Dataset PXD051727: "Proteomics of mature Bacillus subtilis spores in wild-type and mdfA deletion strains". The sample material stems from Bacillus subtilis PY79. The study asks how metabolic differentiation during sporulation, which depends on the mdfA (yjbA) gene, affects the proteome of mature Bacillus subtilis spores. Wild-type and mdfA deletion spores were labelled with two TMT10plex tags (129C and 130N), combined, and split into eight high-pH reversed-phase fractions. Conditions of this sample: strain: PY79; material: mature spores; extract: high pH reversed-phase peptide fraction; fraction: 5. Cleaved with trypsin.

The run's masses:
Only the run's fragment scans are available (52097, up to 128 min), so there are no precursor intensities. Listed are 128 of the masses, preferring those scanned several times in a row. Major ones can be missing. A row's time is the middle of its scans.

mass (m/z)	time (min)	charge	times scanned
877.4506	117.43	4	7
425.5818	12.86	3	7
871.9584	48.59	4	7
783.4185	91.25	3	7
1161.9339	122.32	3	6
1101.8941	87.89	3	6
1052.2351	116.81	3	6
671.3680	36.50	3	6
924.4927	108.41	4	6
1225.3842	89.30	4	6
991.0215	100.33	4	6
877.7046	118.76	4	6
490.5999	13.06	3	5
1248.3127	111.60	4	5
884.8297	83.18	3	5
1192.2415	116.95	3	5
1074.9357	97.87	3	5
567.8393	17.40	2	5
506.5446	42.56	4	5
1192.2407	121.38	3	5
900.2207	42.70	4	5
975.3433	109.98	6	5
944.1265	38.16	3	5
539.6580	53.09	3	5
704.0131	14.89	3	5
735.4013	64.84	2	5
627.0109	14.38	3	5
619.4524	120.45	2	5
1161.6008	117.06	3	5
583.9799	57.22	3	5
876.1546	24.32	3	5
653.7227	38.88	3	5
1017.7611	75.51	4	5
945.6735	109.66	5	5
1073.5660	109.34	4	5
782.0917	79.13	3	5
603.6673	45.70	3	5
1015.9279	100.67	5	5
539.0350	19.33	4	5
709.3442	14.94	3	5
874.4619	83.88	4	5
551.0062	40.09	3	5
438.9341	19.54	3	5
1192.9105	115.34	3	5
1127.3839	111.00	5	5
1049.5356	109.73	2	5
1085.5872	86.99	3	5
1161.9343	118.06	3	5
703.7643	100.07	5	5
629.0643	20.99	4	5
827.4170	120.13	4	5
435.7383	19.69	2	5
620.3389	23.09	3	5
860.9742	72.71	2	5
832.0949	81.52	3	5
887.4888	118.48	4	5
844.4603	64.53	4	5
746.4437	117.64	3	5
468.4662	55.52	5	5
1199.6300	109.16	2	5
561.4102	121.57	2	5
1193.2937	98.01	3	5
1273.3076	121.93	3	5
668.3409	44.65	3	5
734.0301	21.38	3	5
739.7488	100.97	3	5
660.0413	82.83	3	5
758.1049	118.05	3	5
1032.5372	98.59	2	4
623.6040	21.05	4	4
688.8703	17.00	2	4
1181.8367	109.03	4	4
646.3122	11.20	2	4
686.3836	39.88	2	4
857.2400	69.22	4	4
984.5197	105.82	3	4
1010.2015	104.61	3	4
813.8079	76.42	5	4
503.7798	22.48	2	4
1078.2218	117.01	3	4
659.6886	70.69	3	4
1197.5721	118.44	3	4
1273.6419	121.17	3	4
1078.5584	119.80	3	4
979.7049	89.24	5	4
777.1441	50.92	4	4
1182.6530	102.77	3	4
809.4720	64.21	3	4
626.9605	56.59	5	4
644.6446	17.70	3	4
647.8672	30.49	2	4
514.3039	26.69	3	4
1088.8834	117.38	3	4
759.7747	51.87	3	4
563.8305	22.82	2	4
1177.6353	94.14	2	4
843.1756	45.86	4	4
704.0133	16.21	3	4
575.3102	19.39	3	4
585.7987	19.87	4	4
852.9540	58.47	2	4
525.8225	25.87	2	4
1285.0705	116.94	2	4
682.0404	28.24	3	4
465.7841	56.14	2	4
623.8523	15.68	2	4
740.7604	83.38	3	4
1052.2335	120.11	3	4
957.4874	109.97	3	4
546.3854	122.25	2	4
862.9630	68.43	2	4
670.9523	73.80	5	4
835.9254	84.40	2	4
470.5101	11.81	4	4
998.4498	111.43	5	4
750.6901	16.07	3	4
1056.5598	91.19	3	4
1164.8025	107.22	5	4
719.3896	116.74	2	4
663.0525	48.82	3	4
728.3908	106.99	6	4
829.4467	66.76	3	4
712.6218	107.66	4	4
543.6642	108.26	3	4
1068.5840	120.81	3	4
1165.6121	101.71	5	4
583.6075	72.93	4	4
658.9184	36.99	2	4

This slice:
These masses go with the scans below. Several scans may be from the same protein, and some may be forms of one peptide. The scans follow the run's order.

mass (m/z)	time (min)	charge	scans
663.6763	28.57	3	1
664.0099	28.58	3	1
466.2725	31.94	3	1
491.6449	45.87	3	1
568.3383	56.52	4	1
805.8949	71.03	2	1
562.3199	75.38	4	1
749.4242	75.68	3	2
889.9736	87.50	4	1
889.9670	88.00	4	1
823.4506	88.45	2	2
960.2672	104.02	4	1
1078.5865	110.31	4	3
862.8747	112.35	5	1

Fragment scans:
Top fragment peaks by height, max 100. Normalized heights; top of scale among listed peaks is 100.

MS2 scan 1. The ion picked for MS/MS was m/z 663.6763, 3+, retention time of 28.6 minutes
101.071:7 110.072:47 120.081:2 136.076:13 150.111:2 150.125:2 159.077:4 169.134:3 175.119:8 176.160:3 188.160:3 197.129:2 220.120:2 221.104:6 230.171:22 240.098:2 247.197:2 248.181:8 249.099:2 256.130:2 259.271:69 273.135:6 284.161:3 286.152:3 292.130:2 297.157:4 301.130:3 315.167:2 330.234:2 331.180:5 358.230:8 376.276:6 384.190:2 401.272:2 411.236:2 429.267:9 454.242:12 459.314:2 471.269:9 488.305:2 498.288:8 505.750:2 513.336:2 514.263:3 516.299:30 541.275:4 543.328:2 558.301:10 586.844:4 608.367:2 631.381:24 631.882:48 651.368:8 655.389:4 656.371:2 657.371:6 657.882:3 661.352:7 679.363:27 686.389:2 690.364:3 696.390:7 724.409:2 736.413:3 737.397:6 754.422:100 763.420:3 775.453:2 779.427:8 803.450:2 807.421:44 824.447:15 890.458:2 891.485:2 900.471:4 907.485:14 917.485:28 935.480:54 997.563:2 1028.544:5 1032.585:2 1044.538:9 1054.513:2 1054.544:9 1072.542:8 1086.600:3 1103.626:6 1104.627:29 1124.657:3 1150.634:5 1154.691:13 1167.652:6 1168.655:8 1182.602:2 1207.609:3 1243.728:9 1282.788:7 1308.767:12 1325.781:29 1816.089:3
Peptide call: (tmt)-QASYQQHYPVSPAQR
Chance of being right: 0.99
Assignments: y1 +R (175.119), y4 +PAQ (471.269), y5 +S (558.301), y6 +V (657.371), y7 +P (754.422), y8 +Y (917.485), y9 +H (1054.544), y10 +Q (1182.602), b1 +(tmt)-Q (358.230), b2 +A (429.267), b3 +S (516.299), b4 +Y (679.363), b5 +Q (807.421), b6 +Q (935.480), b7 +H (1072.542), y2-NH3 (286.152), y4-NH3 (454.242), y5-NH3 (541.275), y7-H2O (736.413), y7-NH3 (737.397), b3-H2O (498.288), b4-H2O (661.352), a1 (330.234), a2 (401.272), a3 (488.305), a4 (651.368), a5 (779.427), a6 (907.485), a7 (1044.538), internal-AS (159.077), internal-PV-CO (169.134), internal-PV (197.129), internal-SPA (256.130), internal-HY-CO (273.135), internal-PVS (284.161), internal-YQ (292.130), internal-PAQ (297.157), internal-HY (301.130), internal-SPAQ (384.190), imm Q (101.071), imm H (110.072), imm Y (136.076), cleaved tag (230.171)

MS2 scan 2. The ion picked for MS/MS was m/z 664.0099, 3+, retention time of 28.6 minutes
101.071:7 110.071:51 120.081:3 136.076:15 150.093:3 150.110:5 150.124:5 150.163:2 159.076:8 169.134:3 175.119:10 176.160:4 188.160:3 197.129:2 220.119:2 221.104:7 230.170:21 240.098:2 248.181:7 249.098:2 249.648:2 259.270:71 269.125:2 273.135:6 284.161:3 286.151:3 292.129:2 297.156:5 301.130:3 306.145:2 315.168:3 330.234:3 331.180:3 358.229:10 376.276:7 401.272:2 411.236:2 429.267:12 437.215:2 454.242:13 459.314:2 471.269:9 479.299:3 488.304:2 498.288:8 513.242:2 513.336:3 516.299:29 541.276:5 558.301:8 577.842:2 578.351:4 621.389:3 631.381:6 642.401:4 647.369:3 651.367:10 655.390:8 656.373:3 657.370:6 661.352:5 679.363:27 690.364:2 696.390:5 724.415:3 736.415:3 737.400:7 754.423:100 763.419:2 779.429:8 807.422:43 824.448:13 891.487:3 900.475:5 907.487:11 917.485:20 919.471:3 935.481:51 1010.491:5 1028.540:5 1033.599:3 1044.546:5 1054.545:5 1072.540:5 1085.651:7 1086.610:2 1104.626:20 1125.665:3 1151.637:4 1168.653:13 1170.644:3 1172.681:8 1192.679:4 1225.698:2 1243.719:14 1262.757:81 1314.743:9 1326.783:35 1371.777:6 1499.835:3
Peptide call: (tmt)-QASYQQHYPVSPAQR via the M+1 peak
Chance of being right: 0.99
Assignments: y1 +R (175.119), y4 +PAQ (471.269), y5 +S (558.301), y6 +V (657.370), y7 +P (754.423), y8 +Y (917.485), y9 +H (1054.545), b1 +(tmt)-Q (358.229), b2 +A (429.267), b3 +S (516.299), b4 +Y (679.363), b5 +Q (807.422), b6 +Q (935.481), b7 +H (1072.540), y2-NH3 (286.151), y4-NH3 (454.242), y5-NH3 (541.276), y7-H2O (736.415), y7-NH3 (737.400), b3-H2O (498.288), b4-H2O (661.352), a1 (330.234), a2 (401.272), a3 (488.304), a4 (651.367), a5 (779.429), a6 (907.487), a7 (1044.546), internal-AS (159.076), internal-PV-CO (169.134), internal-PV (197.129), internal-HY-CO (273.135), internal-PVS (284.161), internal-YQ (292.129), internal-PAQ (297.156), internal-HY (301.130), imm Q (101.071), imm H (110.071), imm Y (136.076), cleaved tag (230.170)

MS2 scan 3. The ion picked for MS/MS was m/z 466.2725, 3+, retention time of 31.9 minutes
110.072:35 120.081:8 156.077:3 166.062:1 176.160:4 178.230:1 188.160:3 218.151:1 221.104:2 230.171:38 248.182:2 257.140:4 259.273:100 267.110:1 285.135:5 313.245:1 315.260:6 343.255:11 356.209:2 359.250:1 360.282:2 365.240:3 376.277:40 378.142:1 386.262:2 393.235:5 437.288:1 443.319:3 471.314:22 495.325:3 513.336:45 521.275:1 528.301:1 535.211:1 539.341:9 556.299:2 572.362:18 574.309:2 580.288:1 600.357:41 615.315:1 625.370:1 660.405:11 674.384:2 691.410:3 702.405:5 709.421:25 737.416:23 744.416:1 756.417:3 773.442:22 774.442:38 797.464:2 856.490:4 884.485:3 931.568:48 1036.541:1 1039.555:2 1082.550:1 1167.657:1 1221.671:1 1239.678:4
Peptide call: (tmt)-IQEHFHK(tmt)
Chance of being right: 0.90
Assignments: y1 +K(tmt) (376.277), y2 +H (513.336), y3 +F (660.405), y4 +H (797.464), b1 +(tmt)-I (343.255), b2 +Q (471.314), b3 +E (600.357), b4 +H (737.416), b5 +F (884.485), y1-NH3 (359.250), y2-H2O (495.325), a1 (315.260), a2 (443.319), a3 (572.362), a4 (709.421), a5 (856.490), internal-HF-CO (257.140), internal-EH (267.110), internal-HF (285.135), imm H (110.072), imm F (120.081), cleaved tag (230.171)

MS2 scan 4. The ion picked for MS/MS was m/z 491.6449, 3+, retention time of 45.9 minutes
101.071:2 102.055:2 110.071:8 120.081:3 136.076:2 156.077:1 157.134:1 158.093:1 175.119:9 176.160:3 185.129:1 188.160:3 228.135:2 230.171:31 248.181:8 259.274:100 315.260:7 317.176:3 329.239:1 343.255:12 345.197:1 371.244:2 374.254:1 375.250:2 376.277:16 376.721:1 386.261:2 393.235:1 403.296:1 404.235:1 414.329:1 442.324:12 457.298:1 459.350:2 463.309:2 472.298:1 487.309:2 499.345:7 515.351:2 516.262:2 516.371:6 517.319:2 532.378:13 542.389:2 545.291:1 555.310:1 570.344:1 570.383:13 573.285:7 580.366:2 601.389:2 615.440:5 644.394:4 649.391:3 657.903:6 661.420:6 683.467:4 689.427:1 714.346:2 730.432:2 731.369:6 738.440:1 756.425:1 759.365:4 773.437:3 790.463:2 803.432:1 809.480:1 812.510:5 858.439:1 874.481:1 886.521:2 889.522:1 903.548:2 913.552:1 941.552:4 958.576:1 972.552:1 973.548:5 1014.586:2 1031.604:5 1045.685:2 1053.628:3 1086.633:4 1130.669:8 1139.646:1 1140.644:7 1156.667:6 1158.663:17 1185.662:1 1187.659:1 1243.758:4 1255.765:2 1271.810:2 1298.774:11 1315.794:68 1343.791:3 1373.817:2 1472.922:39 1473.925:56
Peptide call: (tmt)-LVQLEEK(tmt)R
Chance of being right: 0.99
Assignments: y1 +R (175.119), y2 +K(tmt) (532.378), y3 +E (661.420), y4 +E (790.463), y5 +L (903.548), y6 +Q (1031.604), y7 +V (1130.669), b1 +(tmt)-L (343.255), b2 +V (442.324), b3 +Q (570.383), b4 +L (683.467), b5 +E (812.510), b6 +E (941.552), y1-NH3 (158.093), y2-NH3 (515.351), y3-NH3 (644.394), y4-NH3 (773.437), y5-NH3 (886.521), y6-NH3 (1014.586), a1 (315.260), a2 (414.329), a3 (542.389), a6 (913.552), p (1472.922), imm Q (101.071), imm E (102.055), cleaved tag (230.171), p isotope (1473.925)

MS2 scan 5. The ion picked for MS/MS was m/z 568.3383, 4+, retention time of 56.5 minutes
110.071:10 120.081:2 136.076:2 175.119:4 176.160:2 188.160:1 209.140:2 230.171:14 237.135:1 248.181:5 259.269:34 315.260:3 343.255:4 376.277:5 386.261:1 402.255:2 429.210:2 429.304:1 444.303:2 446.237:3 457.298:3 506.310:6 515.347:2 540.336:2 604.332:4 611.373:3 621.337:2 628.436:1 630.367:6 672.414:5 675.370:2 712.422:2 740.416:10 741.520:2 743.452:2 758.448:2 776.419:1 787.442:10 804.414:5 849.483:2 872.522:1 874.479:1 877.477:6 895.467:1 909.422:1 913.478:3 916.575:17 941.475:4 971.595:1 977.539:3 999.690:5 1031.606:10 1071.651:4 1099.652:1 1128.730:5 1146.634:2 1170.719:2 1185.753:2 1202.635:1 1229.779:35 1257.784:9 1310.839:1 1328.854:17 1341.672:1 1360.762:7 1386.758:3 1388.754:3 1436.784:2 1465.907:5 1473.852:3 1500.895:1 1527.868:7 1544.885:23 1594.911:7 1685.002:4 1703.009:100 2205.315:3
Peptide call: (tmt)-LNM(ox)AEHVTEAAVIIRK(tmt) via the M+1 peak
Chance of being right: 0.90
Assignments: y1 +K(tmt) (376.277), y7 (999.690), y8 +E (1128.730), y9 +T (1229.779), y10 +V (1328.854), y11 +H (1465.907), b1 +(tmt)-L (343.255), b2 +N (457.298), b3 +M(ox) (604.332), b4 +A (675.370), b5 +E (804.414), b6 +H (941.475), b10 (1341.672), y2-NH3 (515.347), y3-NH3 (628.436), y4-NH3 (741.520), y10-H2O (1310.839), b3-CH4SO (540.336), b4-CH4SO (611.373), b5-CH4SO (740.416), b6-CH4SO (877.477), a1 (315.260), a5 (776.419), a6 (913.478), imm H (110.071), cleaved tag (230.171)

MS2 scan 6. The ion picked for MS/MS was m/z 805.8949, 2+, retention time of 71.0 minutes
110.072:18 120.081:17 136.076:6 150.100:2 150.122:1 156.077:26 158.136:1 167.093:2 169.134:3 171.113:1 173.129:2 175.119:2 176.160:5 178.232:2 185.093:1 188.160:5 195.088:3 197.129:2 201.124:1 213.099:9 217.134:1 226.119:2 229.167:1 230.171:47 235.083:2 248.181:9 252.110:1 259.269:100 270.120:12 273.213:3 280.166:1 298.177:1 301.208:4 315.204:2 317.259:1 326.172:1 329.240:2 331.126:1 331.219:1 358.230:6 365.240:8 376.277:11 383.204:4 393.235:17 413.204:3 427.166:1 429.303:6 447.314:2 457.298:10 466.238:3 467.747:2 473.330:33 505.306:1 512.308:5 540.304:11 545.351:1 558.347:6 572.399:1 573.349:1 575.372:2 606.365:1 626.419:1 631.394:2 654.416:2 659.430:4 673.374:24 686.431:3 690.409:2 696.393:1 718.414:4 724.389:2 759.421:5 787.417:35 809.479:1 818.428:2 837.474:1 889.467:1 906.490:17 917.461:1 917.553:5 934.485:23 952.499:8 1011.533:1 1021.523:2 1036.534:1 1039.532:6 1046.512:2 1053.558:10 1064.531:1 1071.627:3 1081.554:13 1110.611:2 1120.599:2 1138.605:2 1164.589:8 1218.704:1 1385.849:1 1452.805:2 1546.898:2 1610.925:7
Peptide call: (tmt)-AGVTDNFFM(ox)IGGH
Chance of being right: 0.99
Assignments: y1 +H (156.077), y2 +G (213.099), y3 +G (270.120), y4 +I (383.204), b1 +(tmt)-A (301.208), b2 +G (358.230), b3 +V (457.298), b4 +T (558.347), b5 +D (673.374), b6 +N (787.417), b7 +F (934.485), b8 +F (1081.554), y2-H2O (195.088), y3-H2O (252.110), y5-CH4SO (466.238), b7-NH3 (917.461), b8-NH3 (1064.531), b9-CH4SO (1164.589), a1 (273.213), a3 (429.303), a6 (759.421), a7 (906.490), a8 (1053.558), internal-TDN (331.126), imm H (110.072), imm F (120.081), cleaved tag (230.171)

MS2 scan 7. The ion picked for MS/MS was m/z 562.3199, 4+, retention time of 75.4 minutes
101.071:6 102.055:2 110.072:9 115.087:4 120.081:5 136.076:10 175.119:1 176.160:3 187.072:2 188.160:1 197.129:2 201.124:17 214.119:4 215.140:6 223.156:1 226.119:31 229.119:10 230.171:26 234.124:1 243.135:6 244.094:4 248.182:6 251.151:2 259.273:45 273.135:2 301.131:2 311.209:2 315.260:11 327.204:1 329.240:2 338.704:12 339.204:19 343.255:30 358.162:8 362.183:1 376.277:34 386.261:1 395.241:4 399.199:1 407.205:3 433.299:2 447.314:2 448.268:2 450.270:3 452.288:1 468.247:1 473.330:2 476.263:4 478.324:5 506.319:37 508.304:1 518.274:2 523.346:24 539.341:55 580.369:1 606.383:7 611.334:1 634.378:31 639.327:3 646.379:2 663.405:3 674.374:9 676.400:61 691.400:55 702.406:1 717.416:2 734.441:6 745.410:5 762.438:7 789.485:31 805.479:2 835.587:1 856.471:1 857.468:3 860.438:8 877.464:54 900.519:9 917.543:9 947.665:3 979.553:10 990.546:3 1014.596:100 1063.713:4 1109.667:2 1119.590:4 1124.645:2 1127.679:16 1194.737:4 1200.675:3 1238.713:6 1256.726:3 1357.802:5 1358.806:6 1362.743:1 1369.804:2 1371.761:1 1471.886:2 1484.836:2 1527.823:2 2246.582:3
Peptide call: (tmt)-IYQGADLELPQIHYK(tmt)
Chance of being right: 0.99
Assignments: y1 +K(tmt) (376.277), y2 +Y (539.341), y3 +H (676.400), y3++ (338.704), y4 +I (789.485), y5 +Q (917.543), y6 +P (1014.596), y7 +L (1127.679), y8 +E (1256.726), y9 +L (1369.804), y10 +D (1484.836), b1 +(tmt)-I (343.255), b2 +Y (506.319), b3 +Q (634.378), b4 +G (691.400), b5 +A (762.438), b6 +D (877.464), b7 +L (990.546), b8 +E (1119.590), y5-NH3 (900.519), y8-H2O (1238.713), b4-NH3 (674.374), b5-NH3 (745.410), b6-NH3 (860.438), a1 (315.260), a2 (478.324), a3 (606.383), a4 (663.405), a5 (734.441), internal-AD (187.072), internal-DL-CO (201.124), internal-LE-CO (215.140), internal-IH-CO (223.156), internal-PQ (226.119), internal-DL (229.119), internal-LE (243.135), internal-GAD (244.094), internal-IH (251.151), internal-HY-CO (273.135), internal-HY (301.131), internal-LPQ (339.204), internal-DLE (358.162), internal-LPQI (452.288), internal-ELPQ (468.247), internal-PQIH (476.263), internal-PQIHY (639.327), imm Q (101.071), imm E (102.055), imm H (110.072), imm Y (136.076), cleaved tag (230.171)

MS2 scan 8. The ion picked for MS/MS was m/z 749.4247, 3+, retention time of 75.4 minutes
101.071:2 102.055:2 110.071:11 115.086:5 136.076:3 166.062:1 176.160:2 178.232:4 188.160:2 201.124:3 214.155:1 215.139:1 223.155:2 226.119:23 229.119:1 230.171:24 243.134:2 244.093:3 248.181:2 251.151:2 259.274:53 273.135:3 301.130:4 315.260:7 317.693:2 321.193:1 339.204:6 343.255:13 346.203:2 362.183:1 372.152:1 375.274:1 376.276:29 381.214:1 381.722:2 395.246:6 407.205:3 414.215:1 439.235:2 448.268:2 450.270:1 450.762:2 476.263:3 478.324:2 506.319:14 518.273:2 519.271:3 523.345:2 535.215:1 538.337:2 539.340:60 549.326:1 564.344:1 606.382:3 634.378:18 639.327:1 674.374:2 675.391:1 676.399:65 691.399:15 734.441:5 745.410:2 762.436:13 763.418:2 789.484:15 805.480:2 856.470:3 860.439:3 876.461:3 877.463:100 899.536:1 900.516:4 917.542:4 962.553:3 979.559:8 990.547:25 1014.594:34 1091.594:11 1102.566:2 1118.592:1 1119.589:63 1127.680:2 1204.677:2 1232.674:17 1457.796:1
Same neutral mass as scan 7, at another charge and at about the same time. Shared peaks include scan 7's b8, y1, y2, y3, y4, y5, y6 and y7.
Peptide call: (tmt)-IYQGADLELPQIHYK(tmt)
Chance of being right: 0.99
Assignments: y1 +K(tmt) (376.276), y2 +Y (539.340), y3 +H (676.399), y4 +I (789.484), y4++ (395.246), y5 +Q (917.542), y6 +P (1014.594), y7 +L (1127.680), y7++ (564.344), b1 +(tmt)-I (343.255), b2 +Y (506.319), b3 +Q (634.378), b4 +G (691.399), b5 +A (762.436), b6 +D (877.463), b7 +L (990.547), b8 +E (1119.589), b9 +L (1232.674), b11 +PQ (1457.796), y5-NH3 (900.516), y5-NH3++ (450.762), b4-NH3 (674.374), b5-NH3 (745.410), b6-NH3 (860.439), b8-NH3 (1102.566), a1 (315.260), a2 (478.324), a3 (606.382), a5 (734.441), a7 (962.553), a8 (1091.594), a9 (1204.677), internal-DL-CO (201.124), internal-LE-CO (215.139), internal-IH-CO (223.155), internal-PQ (226.119), internal-DL (229.119), internal-LE (243.134), internal-GAD (244.093), internal-IH (251.151), internal-HY-CO (273.135), internal-HY (301.130), internal-LPQ (339.204), internal-QGAD (372.152), internal-IHY (414.215), internal-PQIH (476.263), internal-PQIHY (639.327), imm Q (101.071), imm E (102.055), imm H (110.071), imm Y (136.076), cleaved tag (230.171)

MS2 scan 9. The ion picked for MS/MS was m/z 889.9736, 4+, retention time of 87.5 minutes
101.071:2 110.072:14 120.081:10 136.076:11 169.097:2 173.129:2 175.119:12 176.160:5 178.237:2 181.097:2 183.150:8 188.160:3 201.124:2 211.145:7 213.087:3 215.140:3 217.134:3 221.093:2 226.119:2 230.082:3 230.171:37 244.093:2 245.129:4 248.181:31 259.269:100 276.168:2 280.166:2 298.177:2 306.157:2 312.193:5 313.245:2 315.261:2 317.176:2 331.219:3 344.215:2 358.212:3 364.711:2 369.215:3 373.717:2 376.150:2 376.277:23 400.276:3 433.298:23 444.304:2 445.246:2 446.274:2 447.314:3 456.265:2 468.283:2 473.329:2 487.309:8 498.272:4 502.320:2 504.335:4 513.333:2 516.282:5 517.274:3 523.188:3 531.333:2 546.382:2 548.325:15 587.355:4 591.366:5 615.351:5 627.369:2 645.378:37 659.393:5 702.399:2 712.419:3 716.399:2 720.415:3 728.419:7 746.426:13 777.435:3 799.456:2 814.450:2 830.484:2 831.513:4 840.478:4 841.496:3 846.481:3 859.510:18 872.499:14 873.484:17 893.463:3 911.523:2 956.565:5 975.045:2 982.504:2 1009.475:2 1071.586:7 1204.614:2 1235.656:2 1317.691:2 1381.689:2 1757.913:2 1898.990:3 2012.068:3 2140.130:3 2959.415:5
Peptide call: (tmt)-TLSQSLPDYM(ox)VPAHLIQM(ox)DSLPLTPNGK(tmt)
Chance of being right: 0.99
Assignments: y1 +K(tmt) (376.277), y2 +G (433.298), b1 +(tmt)-T (331.219), b2 +L (444.304), b3 +S (531.333), b4 +Q (659.393), b5 +S (746.426), b6 +L (859.510), b7 +P (956.565), b8 +D (1071.586), b10 +YM(ox) (1381.689), b14++ (893.463), b15 +L (1898.990), b16 +I (2012.068), b17 +Q (2140.130), y4-NH3 (627.369), y5-NH3++ (364.711), b5-H2O (728.419), b6-H2O (841.496), b10-CH4SO (1317.691), a6 (831.513), internal-SLP-H2O (280.166), internal-SLP (298.177), internal-PAH (306.157), internal-PLT (312.193), internal-PDY (376.150), internal-PDYM(ox) (523.188), imm Q (101.071), imm H (110.072), imm Y (136.076), cleaved tag (230.171)

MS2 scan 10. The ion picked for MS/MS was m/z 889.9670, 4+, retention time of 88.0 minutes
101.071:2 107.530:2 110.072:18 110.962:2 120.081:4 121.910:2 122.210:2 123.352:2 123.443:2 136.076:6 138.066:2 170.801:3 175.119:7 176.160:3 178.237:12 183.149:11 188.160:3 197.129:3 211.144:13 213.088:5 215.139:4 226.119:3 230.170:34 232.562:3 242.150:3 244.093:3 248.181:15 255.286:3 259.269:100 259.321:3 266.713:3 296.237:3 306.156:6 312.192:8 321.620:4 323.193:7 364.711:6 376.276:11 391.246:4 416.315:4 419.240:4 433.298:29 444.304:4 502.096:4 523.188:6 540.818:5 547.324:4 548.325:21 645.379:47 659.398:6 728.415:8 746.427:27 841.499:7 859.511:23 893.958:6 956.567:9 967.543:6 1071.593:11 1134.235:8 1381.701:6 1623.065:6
The same precursor as scan 9. Recurring here: scan 9's b4, b5, b6, b7, b8, b10, y1 and y2.
Peptide call: (tmt)-TLSQSLPDYM(ox)VPAHLIQM(ox)DSLPLTPNGK(tmt)
Chance of being right: 0.90
Assignments: y1 +K(tmt) (376.276), y2 +G (433.298), b2 +(tmt)-TL (444.304), b4 +SQ (659.398), b5 +S (746.427), b6 +L (859.511), b7 +P (956.567), b8 +D (1071.593), b10 +YM(ox) (1381.701), y5-NH3++ (364.711), b5-H2O (728.415), b6-H2O (841.499), internal-PAH (306.156), internal-PLT (312.192), internal-PAHL (419.240), internal-PDYM(ox) (523.188), imm Q (101.071), imm H (110.072), imm Y (136.076), cleaved tag (230.170)

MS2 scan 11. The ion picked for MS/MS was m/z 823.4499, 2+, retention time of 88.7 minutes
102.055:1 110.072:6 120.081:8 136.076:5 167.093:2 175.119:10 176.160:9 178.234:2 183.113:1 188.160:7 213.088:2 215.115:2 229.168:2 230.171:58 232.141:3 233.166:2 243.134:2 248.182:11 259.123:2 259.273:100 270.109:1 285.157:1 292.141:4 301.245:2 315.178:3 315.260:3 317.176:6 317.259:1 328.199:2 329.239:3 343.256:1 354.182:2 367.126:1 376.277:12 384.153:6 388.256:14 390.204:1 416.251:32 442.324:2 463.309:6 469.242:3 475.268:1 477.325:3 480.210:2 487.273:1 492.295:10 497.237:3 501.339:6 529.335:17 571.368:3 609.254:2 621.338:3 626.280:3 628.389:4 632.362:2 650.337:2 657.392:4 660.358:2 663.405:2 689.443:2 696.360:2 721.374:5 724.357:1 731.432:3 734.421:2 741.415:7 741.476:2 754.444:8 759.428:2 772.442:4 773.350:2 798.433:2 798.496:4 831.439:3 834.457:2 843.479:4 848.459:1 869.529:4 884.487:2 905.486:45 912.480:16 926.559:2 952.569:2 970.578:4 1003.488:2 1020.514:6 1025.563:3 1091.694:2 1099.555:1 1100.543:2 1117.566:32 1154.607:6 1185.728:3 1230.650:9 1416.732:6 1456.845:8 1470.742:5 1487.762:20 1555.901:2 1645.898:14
Peptide call: (tmt)-WLPDGNIEFLGR
Chance of being right: 0.95
Assignments: y1 +R (175.119), y2 +G (232.141), y4 +FL (492.295), y5 +E (621.338), y6 +I (734.421), y7 +N (848.459), y8 +G (905.486), y9 +D (1020.514), y10 +P (1117.566), y11 +L (1230.650), b1 +(tmt)-W (416.251), b2 +L (529.335), b4 +PD (741.415), b5 +G (798.433), b6 +N (912.480), b7 +I (1025.563), b8 +E (1154.607), y2-NH3 (215.115), y3-NH3 (328.199), y4-NH3 (475.268), y7-NH3 (831.439), y9-NH3 (1003.488), y10-H2O (1099.555), y10-NH3 (1100.543), a1 (388.256), a2 (501.339), a6 (884.487), p (1645.898), internal-PDG (270.109), internal-GNI (285.157), internal-PDGN (384.153), internal-IEF (390.204), internal-PDGNI (497.237), internal-PDGNIE (626.280), imm E (102.055), imm F (120.081), cleaved tag (230.171)

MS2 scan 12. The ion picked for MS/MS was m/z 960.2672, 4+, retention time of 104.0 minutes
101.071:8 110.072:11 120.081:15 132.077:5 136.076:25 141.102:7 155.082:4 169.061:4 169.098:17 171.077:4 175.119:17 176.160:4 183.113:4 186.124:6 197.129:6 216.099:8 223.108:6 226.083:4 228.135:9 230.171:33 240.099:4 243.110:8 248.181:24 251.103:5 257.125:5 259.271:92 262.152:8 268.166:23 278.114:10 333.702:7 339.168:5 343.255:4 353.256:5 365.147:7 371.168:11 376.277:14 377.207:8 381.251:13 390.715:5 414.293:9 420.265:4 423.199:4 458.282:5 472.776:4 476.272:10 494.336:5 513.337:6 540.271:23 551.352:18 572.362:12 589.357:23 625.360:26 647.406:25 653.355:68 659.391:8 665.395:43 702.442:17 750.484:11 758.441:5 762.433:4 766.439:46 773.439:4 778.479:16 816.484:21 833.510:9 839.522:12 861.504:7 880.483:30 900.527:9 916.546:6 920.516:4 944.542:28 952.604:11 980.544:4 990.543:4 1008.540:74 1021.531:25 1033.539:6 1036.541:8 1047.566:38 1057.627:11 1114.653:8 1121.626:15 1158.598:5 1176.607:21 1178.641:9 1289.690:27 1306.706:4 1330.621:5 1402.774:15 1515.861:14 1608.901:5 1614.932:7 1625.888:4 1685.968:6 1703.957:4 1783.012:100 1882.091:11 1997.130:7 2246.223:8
Peptide call: (tmt)-M(ox)YILNQLGQANTSYNVPAVLLLEGEVDK(tmt)DR
Chance of being right: 0.99
Assignments: y1 +R (175.119), y3 +K(tmt)D (647.406), y4 +D (762.433), y5 +V (861.504), y6 +E (990.543), y7 +G (1047.566), y8 +E (1176.607), y9 +L (1289.690), y10 +L (1402.774), y11 +L (1515.861), y11++ (758.441), y12 +V (1614.932), y13 +A (1685.968), y14 +P (1783.012), y15 +V (1882.091), y18 +SYN (2246.223), b1 +(tmt)-M(ox) (377.207), b2 +Y (540.271), b3 +I (653.355), b4 +L (766.439), b5 +N (880.483), b6 +Q (1008.540), b7 +L (1121.626), b8 +G (1178.641), b9 +Q (1306.706), y8-H2O (1158.598), b2-CH4SO (476.272), b3-CH4SO (589.357), b4-CH4SO (702.442), b5-CH4SO (816.484), b6-CH4SO (944.542), b7-CH4SO (1057.627), b8-CH4SO (1114.653), a3 (625.360), a6 (980.544), internal-PA-CO (141.102), internal-PA (169.098), internal-VP (197.129), internal-NT (216.099), internal-SY-CO (223.108), internal-LN (228.135), internal-NQ (243.110), internal-SY (251.103), internal-GQA (257.125), internal-VPA (268.166), internal-YN (278.114), internal-SYN (365.147), internal-GQAN (371.168), internal-PAVL (381.251), internal-PAVLL (494.336), internal-VDK(tmt) (572.362), imm Q (101.071), imm Y (136.076), cleaved tag (230.171)

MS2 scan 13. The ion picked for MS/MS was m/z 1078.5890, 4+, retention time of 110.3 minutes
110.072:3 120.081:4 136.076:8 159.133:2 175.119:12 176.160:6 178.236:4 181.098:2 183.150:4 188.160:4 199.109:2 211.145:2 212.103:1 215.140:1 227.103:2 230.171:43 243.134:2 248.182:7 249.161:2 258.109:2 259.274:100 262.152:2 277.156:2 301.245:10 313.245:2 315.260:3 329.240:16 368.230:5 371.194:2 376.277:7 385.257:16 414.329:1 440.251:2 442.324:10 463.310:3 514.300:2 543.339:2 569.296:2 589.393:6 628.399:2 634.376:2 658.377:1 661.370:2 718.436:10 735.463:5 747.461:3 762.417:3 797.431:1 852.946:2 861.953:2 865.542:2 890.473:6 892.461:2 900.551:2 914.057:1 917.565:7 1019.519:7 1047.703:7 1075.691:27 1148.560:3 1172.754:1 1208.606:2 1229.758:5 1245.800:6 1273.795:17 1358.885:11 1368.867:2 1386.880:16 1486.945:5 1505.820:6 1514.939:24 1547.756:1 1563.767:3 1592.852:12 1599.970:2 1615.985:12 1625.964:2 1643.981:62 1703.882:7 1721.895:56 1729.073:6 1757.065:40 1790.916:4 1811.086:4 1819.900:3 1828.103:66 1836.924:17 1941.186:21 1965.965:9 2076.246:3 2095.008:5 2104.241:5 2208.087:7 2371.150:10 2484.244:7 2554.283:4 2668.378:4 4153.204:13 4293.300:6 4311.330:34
Peptide call: (tmt)-VLFEK(tmt)PTIQELALYLEEN(deam)ESK(tmt)EEQTFEPIR
Chance of being right: 0.99
Assignments: y1 +R (175.119), y3 +PI (385.257), y4 +E (514.300), y5 +F (661.370), y6 +T (762.417), y7 +Q (890.473), y8 +E (1019.519), y9 +E (1148.560), y10 +K(tmt) (1505.820), y11 +S (1592.852), y12 +E (1721.895), y13 +N(deam) (1836.924), y14 +E (1965.965), y15 +E (2095.008), y16 +L (2208.087), y17 +Y (2371.150), y18 +L (2484.244), y20 +LA (2668.378), b1 +(tmt)-V (329.240), b2 +L (442.324), b3 +F (589.393), b4 +E (718.436), b5 +K(tmt) (1075.691), b6 +P (1172.754), b7 +T (1273.795), b8 +I (1386.880), b9 +Q (1514.939), b10 +E (1643.981), b11 +L (1757.065), b12 +A (1828.103), b13 +L (1941.186), b14 +Y (2104.241), y3-NH3 (368.230), y12-H2O (1703.882), y13-NH3 (1819.900), b7-H2O++ (628.399), b8-H2O (1368.867), b10-H2O (1625.964), b12-NH3 (1811.086), a1 (301.245), a2 (414.329), a5 (1047.703), a7 (1245.800), a8 (1358.885), a9 (1486.945), a10 (1615.985), a11 (1729.073), a14 (2076.246), p (4311.330), internal-PT-H2O (181.098), internal-PI-CO (183.150), internal-PT (199.109), internal-PI (211.145), internal-TI (215.140), internal-EP (227.103), internal-EL (243.134), internal-LY-CO (249.161), internal-QE (258.109), internal-LY (277.156), internal-IQE (371.194), internal-PTIQ (440.251), internal-PTIQE (569.296), internal-FEK(tmt) (634.376), internal-LFEK(tmt) (747.461), imm F (120.081), imm Y (136.076), cleaved tag (230.171)

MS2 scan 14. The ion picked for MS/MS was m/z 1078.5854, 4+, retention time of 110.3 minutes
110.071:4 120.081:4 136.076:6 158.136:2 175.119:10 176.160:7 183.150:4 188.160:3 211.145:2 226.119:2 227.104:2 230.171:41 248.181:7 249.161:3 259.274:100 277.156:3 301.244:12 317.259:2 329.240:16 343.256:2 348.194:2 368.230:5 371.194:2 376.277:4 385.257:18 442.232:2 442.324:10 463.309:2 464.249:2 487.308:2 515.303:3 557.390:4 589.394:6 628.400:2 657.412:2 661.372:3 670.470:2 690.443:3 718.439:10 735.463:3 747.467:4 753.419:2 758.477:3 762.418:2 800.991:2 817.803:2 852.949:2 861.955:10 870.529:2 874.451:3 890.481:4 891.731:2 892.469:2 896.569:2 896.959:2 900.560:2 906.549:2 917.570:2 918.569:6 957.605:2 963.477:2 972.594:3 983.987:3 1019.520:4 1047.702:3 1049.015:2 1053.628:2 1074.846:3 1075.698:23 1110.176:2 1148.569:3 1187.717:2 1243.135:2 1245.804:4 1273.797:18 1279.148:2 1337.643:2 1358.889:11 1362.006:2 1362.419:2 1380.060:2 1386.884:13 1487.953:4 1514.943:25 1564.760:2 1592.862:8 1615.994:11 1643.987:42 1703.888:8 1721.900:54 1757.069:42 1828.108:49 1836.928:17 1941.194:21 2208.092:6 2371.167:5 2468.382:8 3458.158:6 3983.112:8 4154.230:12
Same precursor as scan 13 and at about the same time. Shared peaks include scan 13's y7, y8, y9, y11, y12, y13, y16 and y17.
Peptide call: (tmt)-VLFEK(tmt)PTIQELALYLEEN(deam)ESK(tmt)EEQTFEPIR
Chance of being right: 0.90
Assignments: y1 +R (175.119), y3 +PI (385.257), y5 +FE (661.372), y6 +T (762.418), y7 +Q (890.481), y8 +E (1019.520), y9 +E (1148.569), y10++ +K(tmt) (753.419), y11 +S (1592.862), y12 +E (1721.900), y13 +N(deam) (1836.928), y16 +LEE (2208.092), y17 +Y (2371.167), y29 (3983.112), b1 +(tmt)-V (329.240), b2 +L (442.324), b3 +F (589.394), b4 +E (718.439), b5 +K(tmt) (1075.698), b7 +PT (1273.797), b8 +I (1386.884), b9 +Q (1514.943), b10 +E (1643.987), b11 +L (1757.069), b12 +A (1828.108), b13 +L (1941.194), y3-NH3 (368.230), y12-H2O (1703.888), b7-H2O++ (628.400), b11-NH3++ (870.529), a1 (301.244), a4 (690.443), a5 (1047.702), a7 (1245.804), a8 (1358.889), a10 (1615.994), internal-PI-CO (183.150), internal-PI (211.145), internal-EP (227.104), internal-LY-CO (249.161), internal-LY (277.156), internal-ALY (348.194), internal-IQE (371.194), internal-QELA (442.232), internal-EK(tmt) (487.308), internal-LFEK(tmt) (747.467), imm F (120.081), imm Y (136.076), cleaved tag (230.171)

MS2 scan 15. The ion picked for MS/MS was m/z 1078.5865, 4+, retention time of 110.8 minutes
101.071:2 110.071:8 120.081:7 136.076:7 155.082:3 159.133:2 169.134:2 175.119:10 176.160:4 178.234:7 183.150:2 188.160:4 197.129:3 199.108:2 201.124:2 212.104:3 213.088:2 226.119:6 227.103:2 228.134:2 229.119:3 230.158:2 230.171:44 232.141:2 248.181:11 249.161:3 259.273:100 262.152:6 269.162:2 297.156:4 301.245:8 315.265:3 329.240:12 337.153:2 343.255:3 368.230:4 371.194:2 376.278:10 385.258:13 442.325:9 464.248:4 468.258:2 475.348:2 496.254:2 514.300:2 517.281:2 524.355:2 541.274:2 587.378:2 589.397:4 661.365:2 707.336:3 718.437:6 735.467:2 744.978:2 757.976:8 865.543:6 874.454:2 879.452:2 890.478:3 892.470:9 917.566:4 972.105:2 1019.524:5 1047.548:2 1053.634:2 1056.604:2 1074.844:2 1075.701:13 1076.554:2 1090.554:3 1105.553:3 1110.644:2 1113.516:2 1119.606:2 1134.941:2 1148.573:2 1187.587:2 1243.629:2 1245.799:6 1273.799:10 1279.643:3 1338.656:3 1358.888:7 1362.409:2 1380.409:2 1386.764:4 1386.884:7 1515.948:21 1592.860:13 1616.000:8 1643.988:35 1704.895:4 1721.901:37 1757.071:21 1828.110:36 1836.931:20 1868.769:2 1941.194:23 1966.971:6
Same precursor as scan 14 and at about the same time. Shared peaks include that scan's y3, y5, y7, y8, y9, y11, y12 and y13.
Peptide call: (tmt)-VLFEK(tmt)PTIQELALYLEEN(deam)ESK(tmt)EEQTFEPIR
Chance of being right: 0.90
Assignments: y1 +R (175.119), y3 +PI (385.258), y4 +E (514.300), y5 +F (661.365), y7 +QT (890.478), y8 +E (1019.524), y9 +E (1148.573), y11 +SK(tmt) (1592.860), y12 +E (1721.901), y13 +N(deam) (1836.931), b1 +(tmt)-V (329.240), b2 +L (442.325), b3 +F (589.397), b4 +E (718.437), b5 +K(tmt) (1075.701), b7 +PT (1273.799), b8 +I (1386.884), b9++ +Q (757.976), b10 +E (1643.988), b11 +L (1757.071), b12 +A (1828.110), b13 +L (1941.194), y3-NH3 (368.230), a1 (301.245), a7 (1245.799), a8 (1358.888), a10 (1616.000), internal-PT (199.108), internal-EP (227.103), internal-IQE (371.194), imm Q (101.071), imm F (120.081), imm Y (136.076), cleaved tag (230.171)

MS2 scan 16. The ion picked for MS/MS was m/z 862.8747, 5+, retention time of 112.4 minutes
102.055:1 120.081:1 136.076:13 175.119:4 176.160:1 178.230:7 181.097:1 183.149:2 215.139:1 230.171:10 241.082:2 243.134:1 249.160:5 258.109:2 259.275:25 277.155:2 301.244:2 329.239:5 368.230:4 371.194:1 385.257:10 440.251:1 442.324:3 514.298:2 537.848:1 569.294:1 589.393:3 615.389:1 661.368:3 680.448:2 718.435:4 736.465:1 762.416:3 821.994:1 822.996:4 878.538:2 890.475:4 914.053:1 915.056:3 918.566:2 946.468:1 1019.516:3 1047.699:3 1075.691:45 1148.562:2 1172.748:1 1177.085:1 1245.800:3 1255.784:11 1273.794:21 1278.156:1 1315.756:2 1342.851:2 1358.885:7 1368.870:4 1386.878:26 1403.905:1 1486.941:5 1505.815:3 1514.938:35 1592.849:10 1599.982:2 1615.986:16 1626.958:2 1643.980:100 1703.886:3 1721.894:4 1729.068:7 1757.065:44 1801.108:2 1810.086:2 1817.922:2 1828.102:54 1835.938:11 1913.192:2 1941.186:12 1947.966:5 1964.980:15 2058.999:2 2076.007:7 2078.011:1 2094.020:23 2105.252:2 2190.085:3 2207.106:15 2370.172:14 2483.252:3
Against scan 14, this peptide measures about 0.98 Da lighter. Recurring here: scan 14's y3, y5, y6, y7, y8, y9, y11 and y12. Moved by the same mass: that scan's y13 to 1835.938, y16 to 2207.106, y17 to 2370.172.
Peptide call: (tmt)-VLFEK(tmt)PTIQELALYLEENESK(tmt)EEQTFEPIR
Chance of being right: 0.99
Assignments: y1 +R (175.119), y3 +PI (385.257), y4 +E (514.298), y5 +F (661.368), y6 +T (762.416), y7 +Q (890.475), y8 +E (1019.516), y9 +E (1148.562), y10 +K(tmt) (1505.815), y11 +S (1592.849), y12 +E (1721.894), y13 +N (1835.938), y14 +E (1964.980), y15 +E (2094.020), y16 +L (2207.106), y17 +Y (2370.172), y18 +L (2483.252), b1 +(tmt)-V (329.239), b2 +L (442.324), b3 +F (589.393), b4 +E (718.435), b5 +K(tmt) (1075.691), b6 +P (1172.748), b7 +T (1273.794), b8 +I (1386.878), b9 +Q (1514.938), b10 +E (1643.980), b11 +L (1757.065), b12 +A (1828.102), b13 +L (1941.186), y3-NH3 (368.230), y12-H2O (1703.886), y13-H2O (1817.922), y14-NH3 (1947.966), y15-H2O (2076.007), y16-NH3 (2190.085), y17-NH3++ (1177.085), b7-H2O (1255.784), b8-H2O (1368.870), b10-NH3 (1626.958), b12-H2O (1810.086), a1 (301.244), a5 (1047.699), a7 (1245.800), a8 (1358.885), a9 (1486.941), a10 (1615.986), a11 (1729.068), a13 (1913.192), internal-TI (215.139), internal-EL (243.134), internal-LY-CO (249.160), internal-QE (258.109), internal-LY (277.155), internal-IQE (371.194), internal-PTIQ (440.251), internal-PTIQE (569.294), imm E (102.055), imm F (120.081), imm Y (136.076), cleaved tag (230.171)

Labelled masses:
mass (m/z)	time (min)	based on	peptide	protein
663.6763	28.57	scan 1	(tmt)-QASYQQHYPVSPAQR	srfAB
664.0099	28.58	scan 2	(tmt)-QASYQQHYPVSPAQR via the M+1 peak	srfAB
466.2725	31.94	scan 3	(tmt)-IQEHFHK(tmt)	srfAB
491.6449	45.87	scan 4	(tmt)-LVQLEEK(tmt)R	srfAB
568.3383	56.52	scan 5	(tmt)-LNM(ox)AEHVTEAAVIIRK(tmt) via the M+1 peak	srfAB
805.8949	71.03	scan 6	(tmt)-AGVTDNFFM(ox)IGGH	srfAB
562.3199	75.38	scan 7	(tmt)-IYQGADLELPQIHYK(tmt)	srfAB
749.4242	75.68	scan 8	(tmt)-IYQGADLELPQIHYK(tmt)	srfAB
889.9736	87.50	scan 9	(tmt)-TLSQSLPDYM(ox)VPAHLIQM(ox)DSLPLTPNGK(tmt)	srfAB
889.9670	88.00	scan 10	(tmt)-TLSQSLPDYM(ox)VPAHLIQM(ox)DSLPLTPNGK(tmt)	srfAB
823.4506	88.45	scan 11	(tmt)-WLPDGNIEFLGR	srfAB
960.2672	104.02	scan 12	(tmt)-M(ox)YILNQLGQANTSYNVPAVLLLEGEVDK(tmt)DR	srfAB
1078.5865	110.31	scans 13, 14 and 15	(tmt)-VLFEK(tmt)PTIQELALYLEEN(deam)ESK(tmt)EEQTFEPIR	srfAB
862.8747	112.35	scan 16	(tmt)-VLFEK(tmt)PTIQELALYLEENESK(tmt)EEQTFEPIR	srfAB

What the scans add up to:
- Scans 1, 2, 3, 4, 5, 6, 7, 8, 9, 10, 11, 12, 13, 14, 15 and 16: 10 peptides of Surfactin synthase subunit 2 (srfAB, Q04747). These scans cover residues 845-856, 877-892, 918-945, 986-998, 1009-1015, 1021-1065, 1067-1096, 1167-1174 and 1201-1215 of its 3583 residues.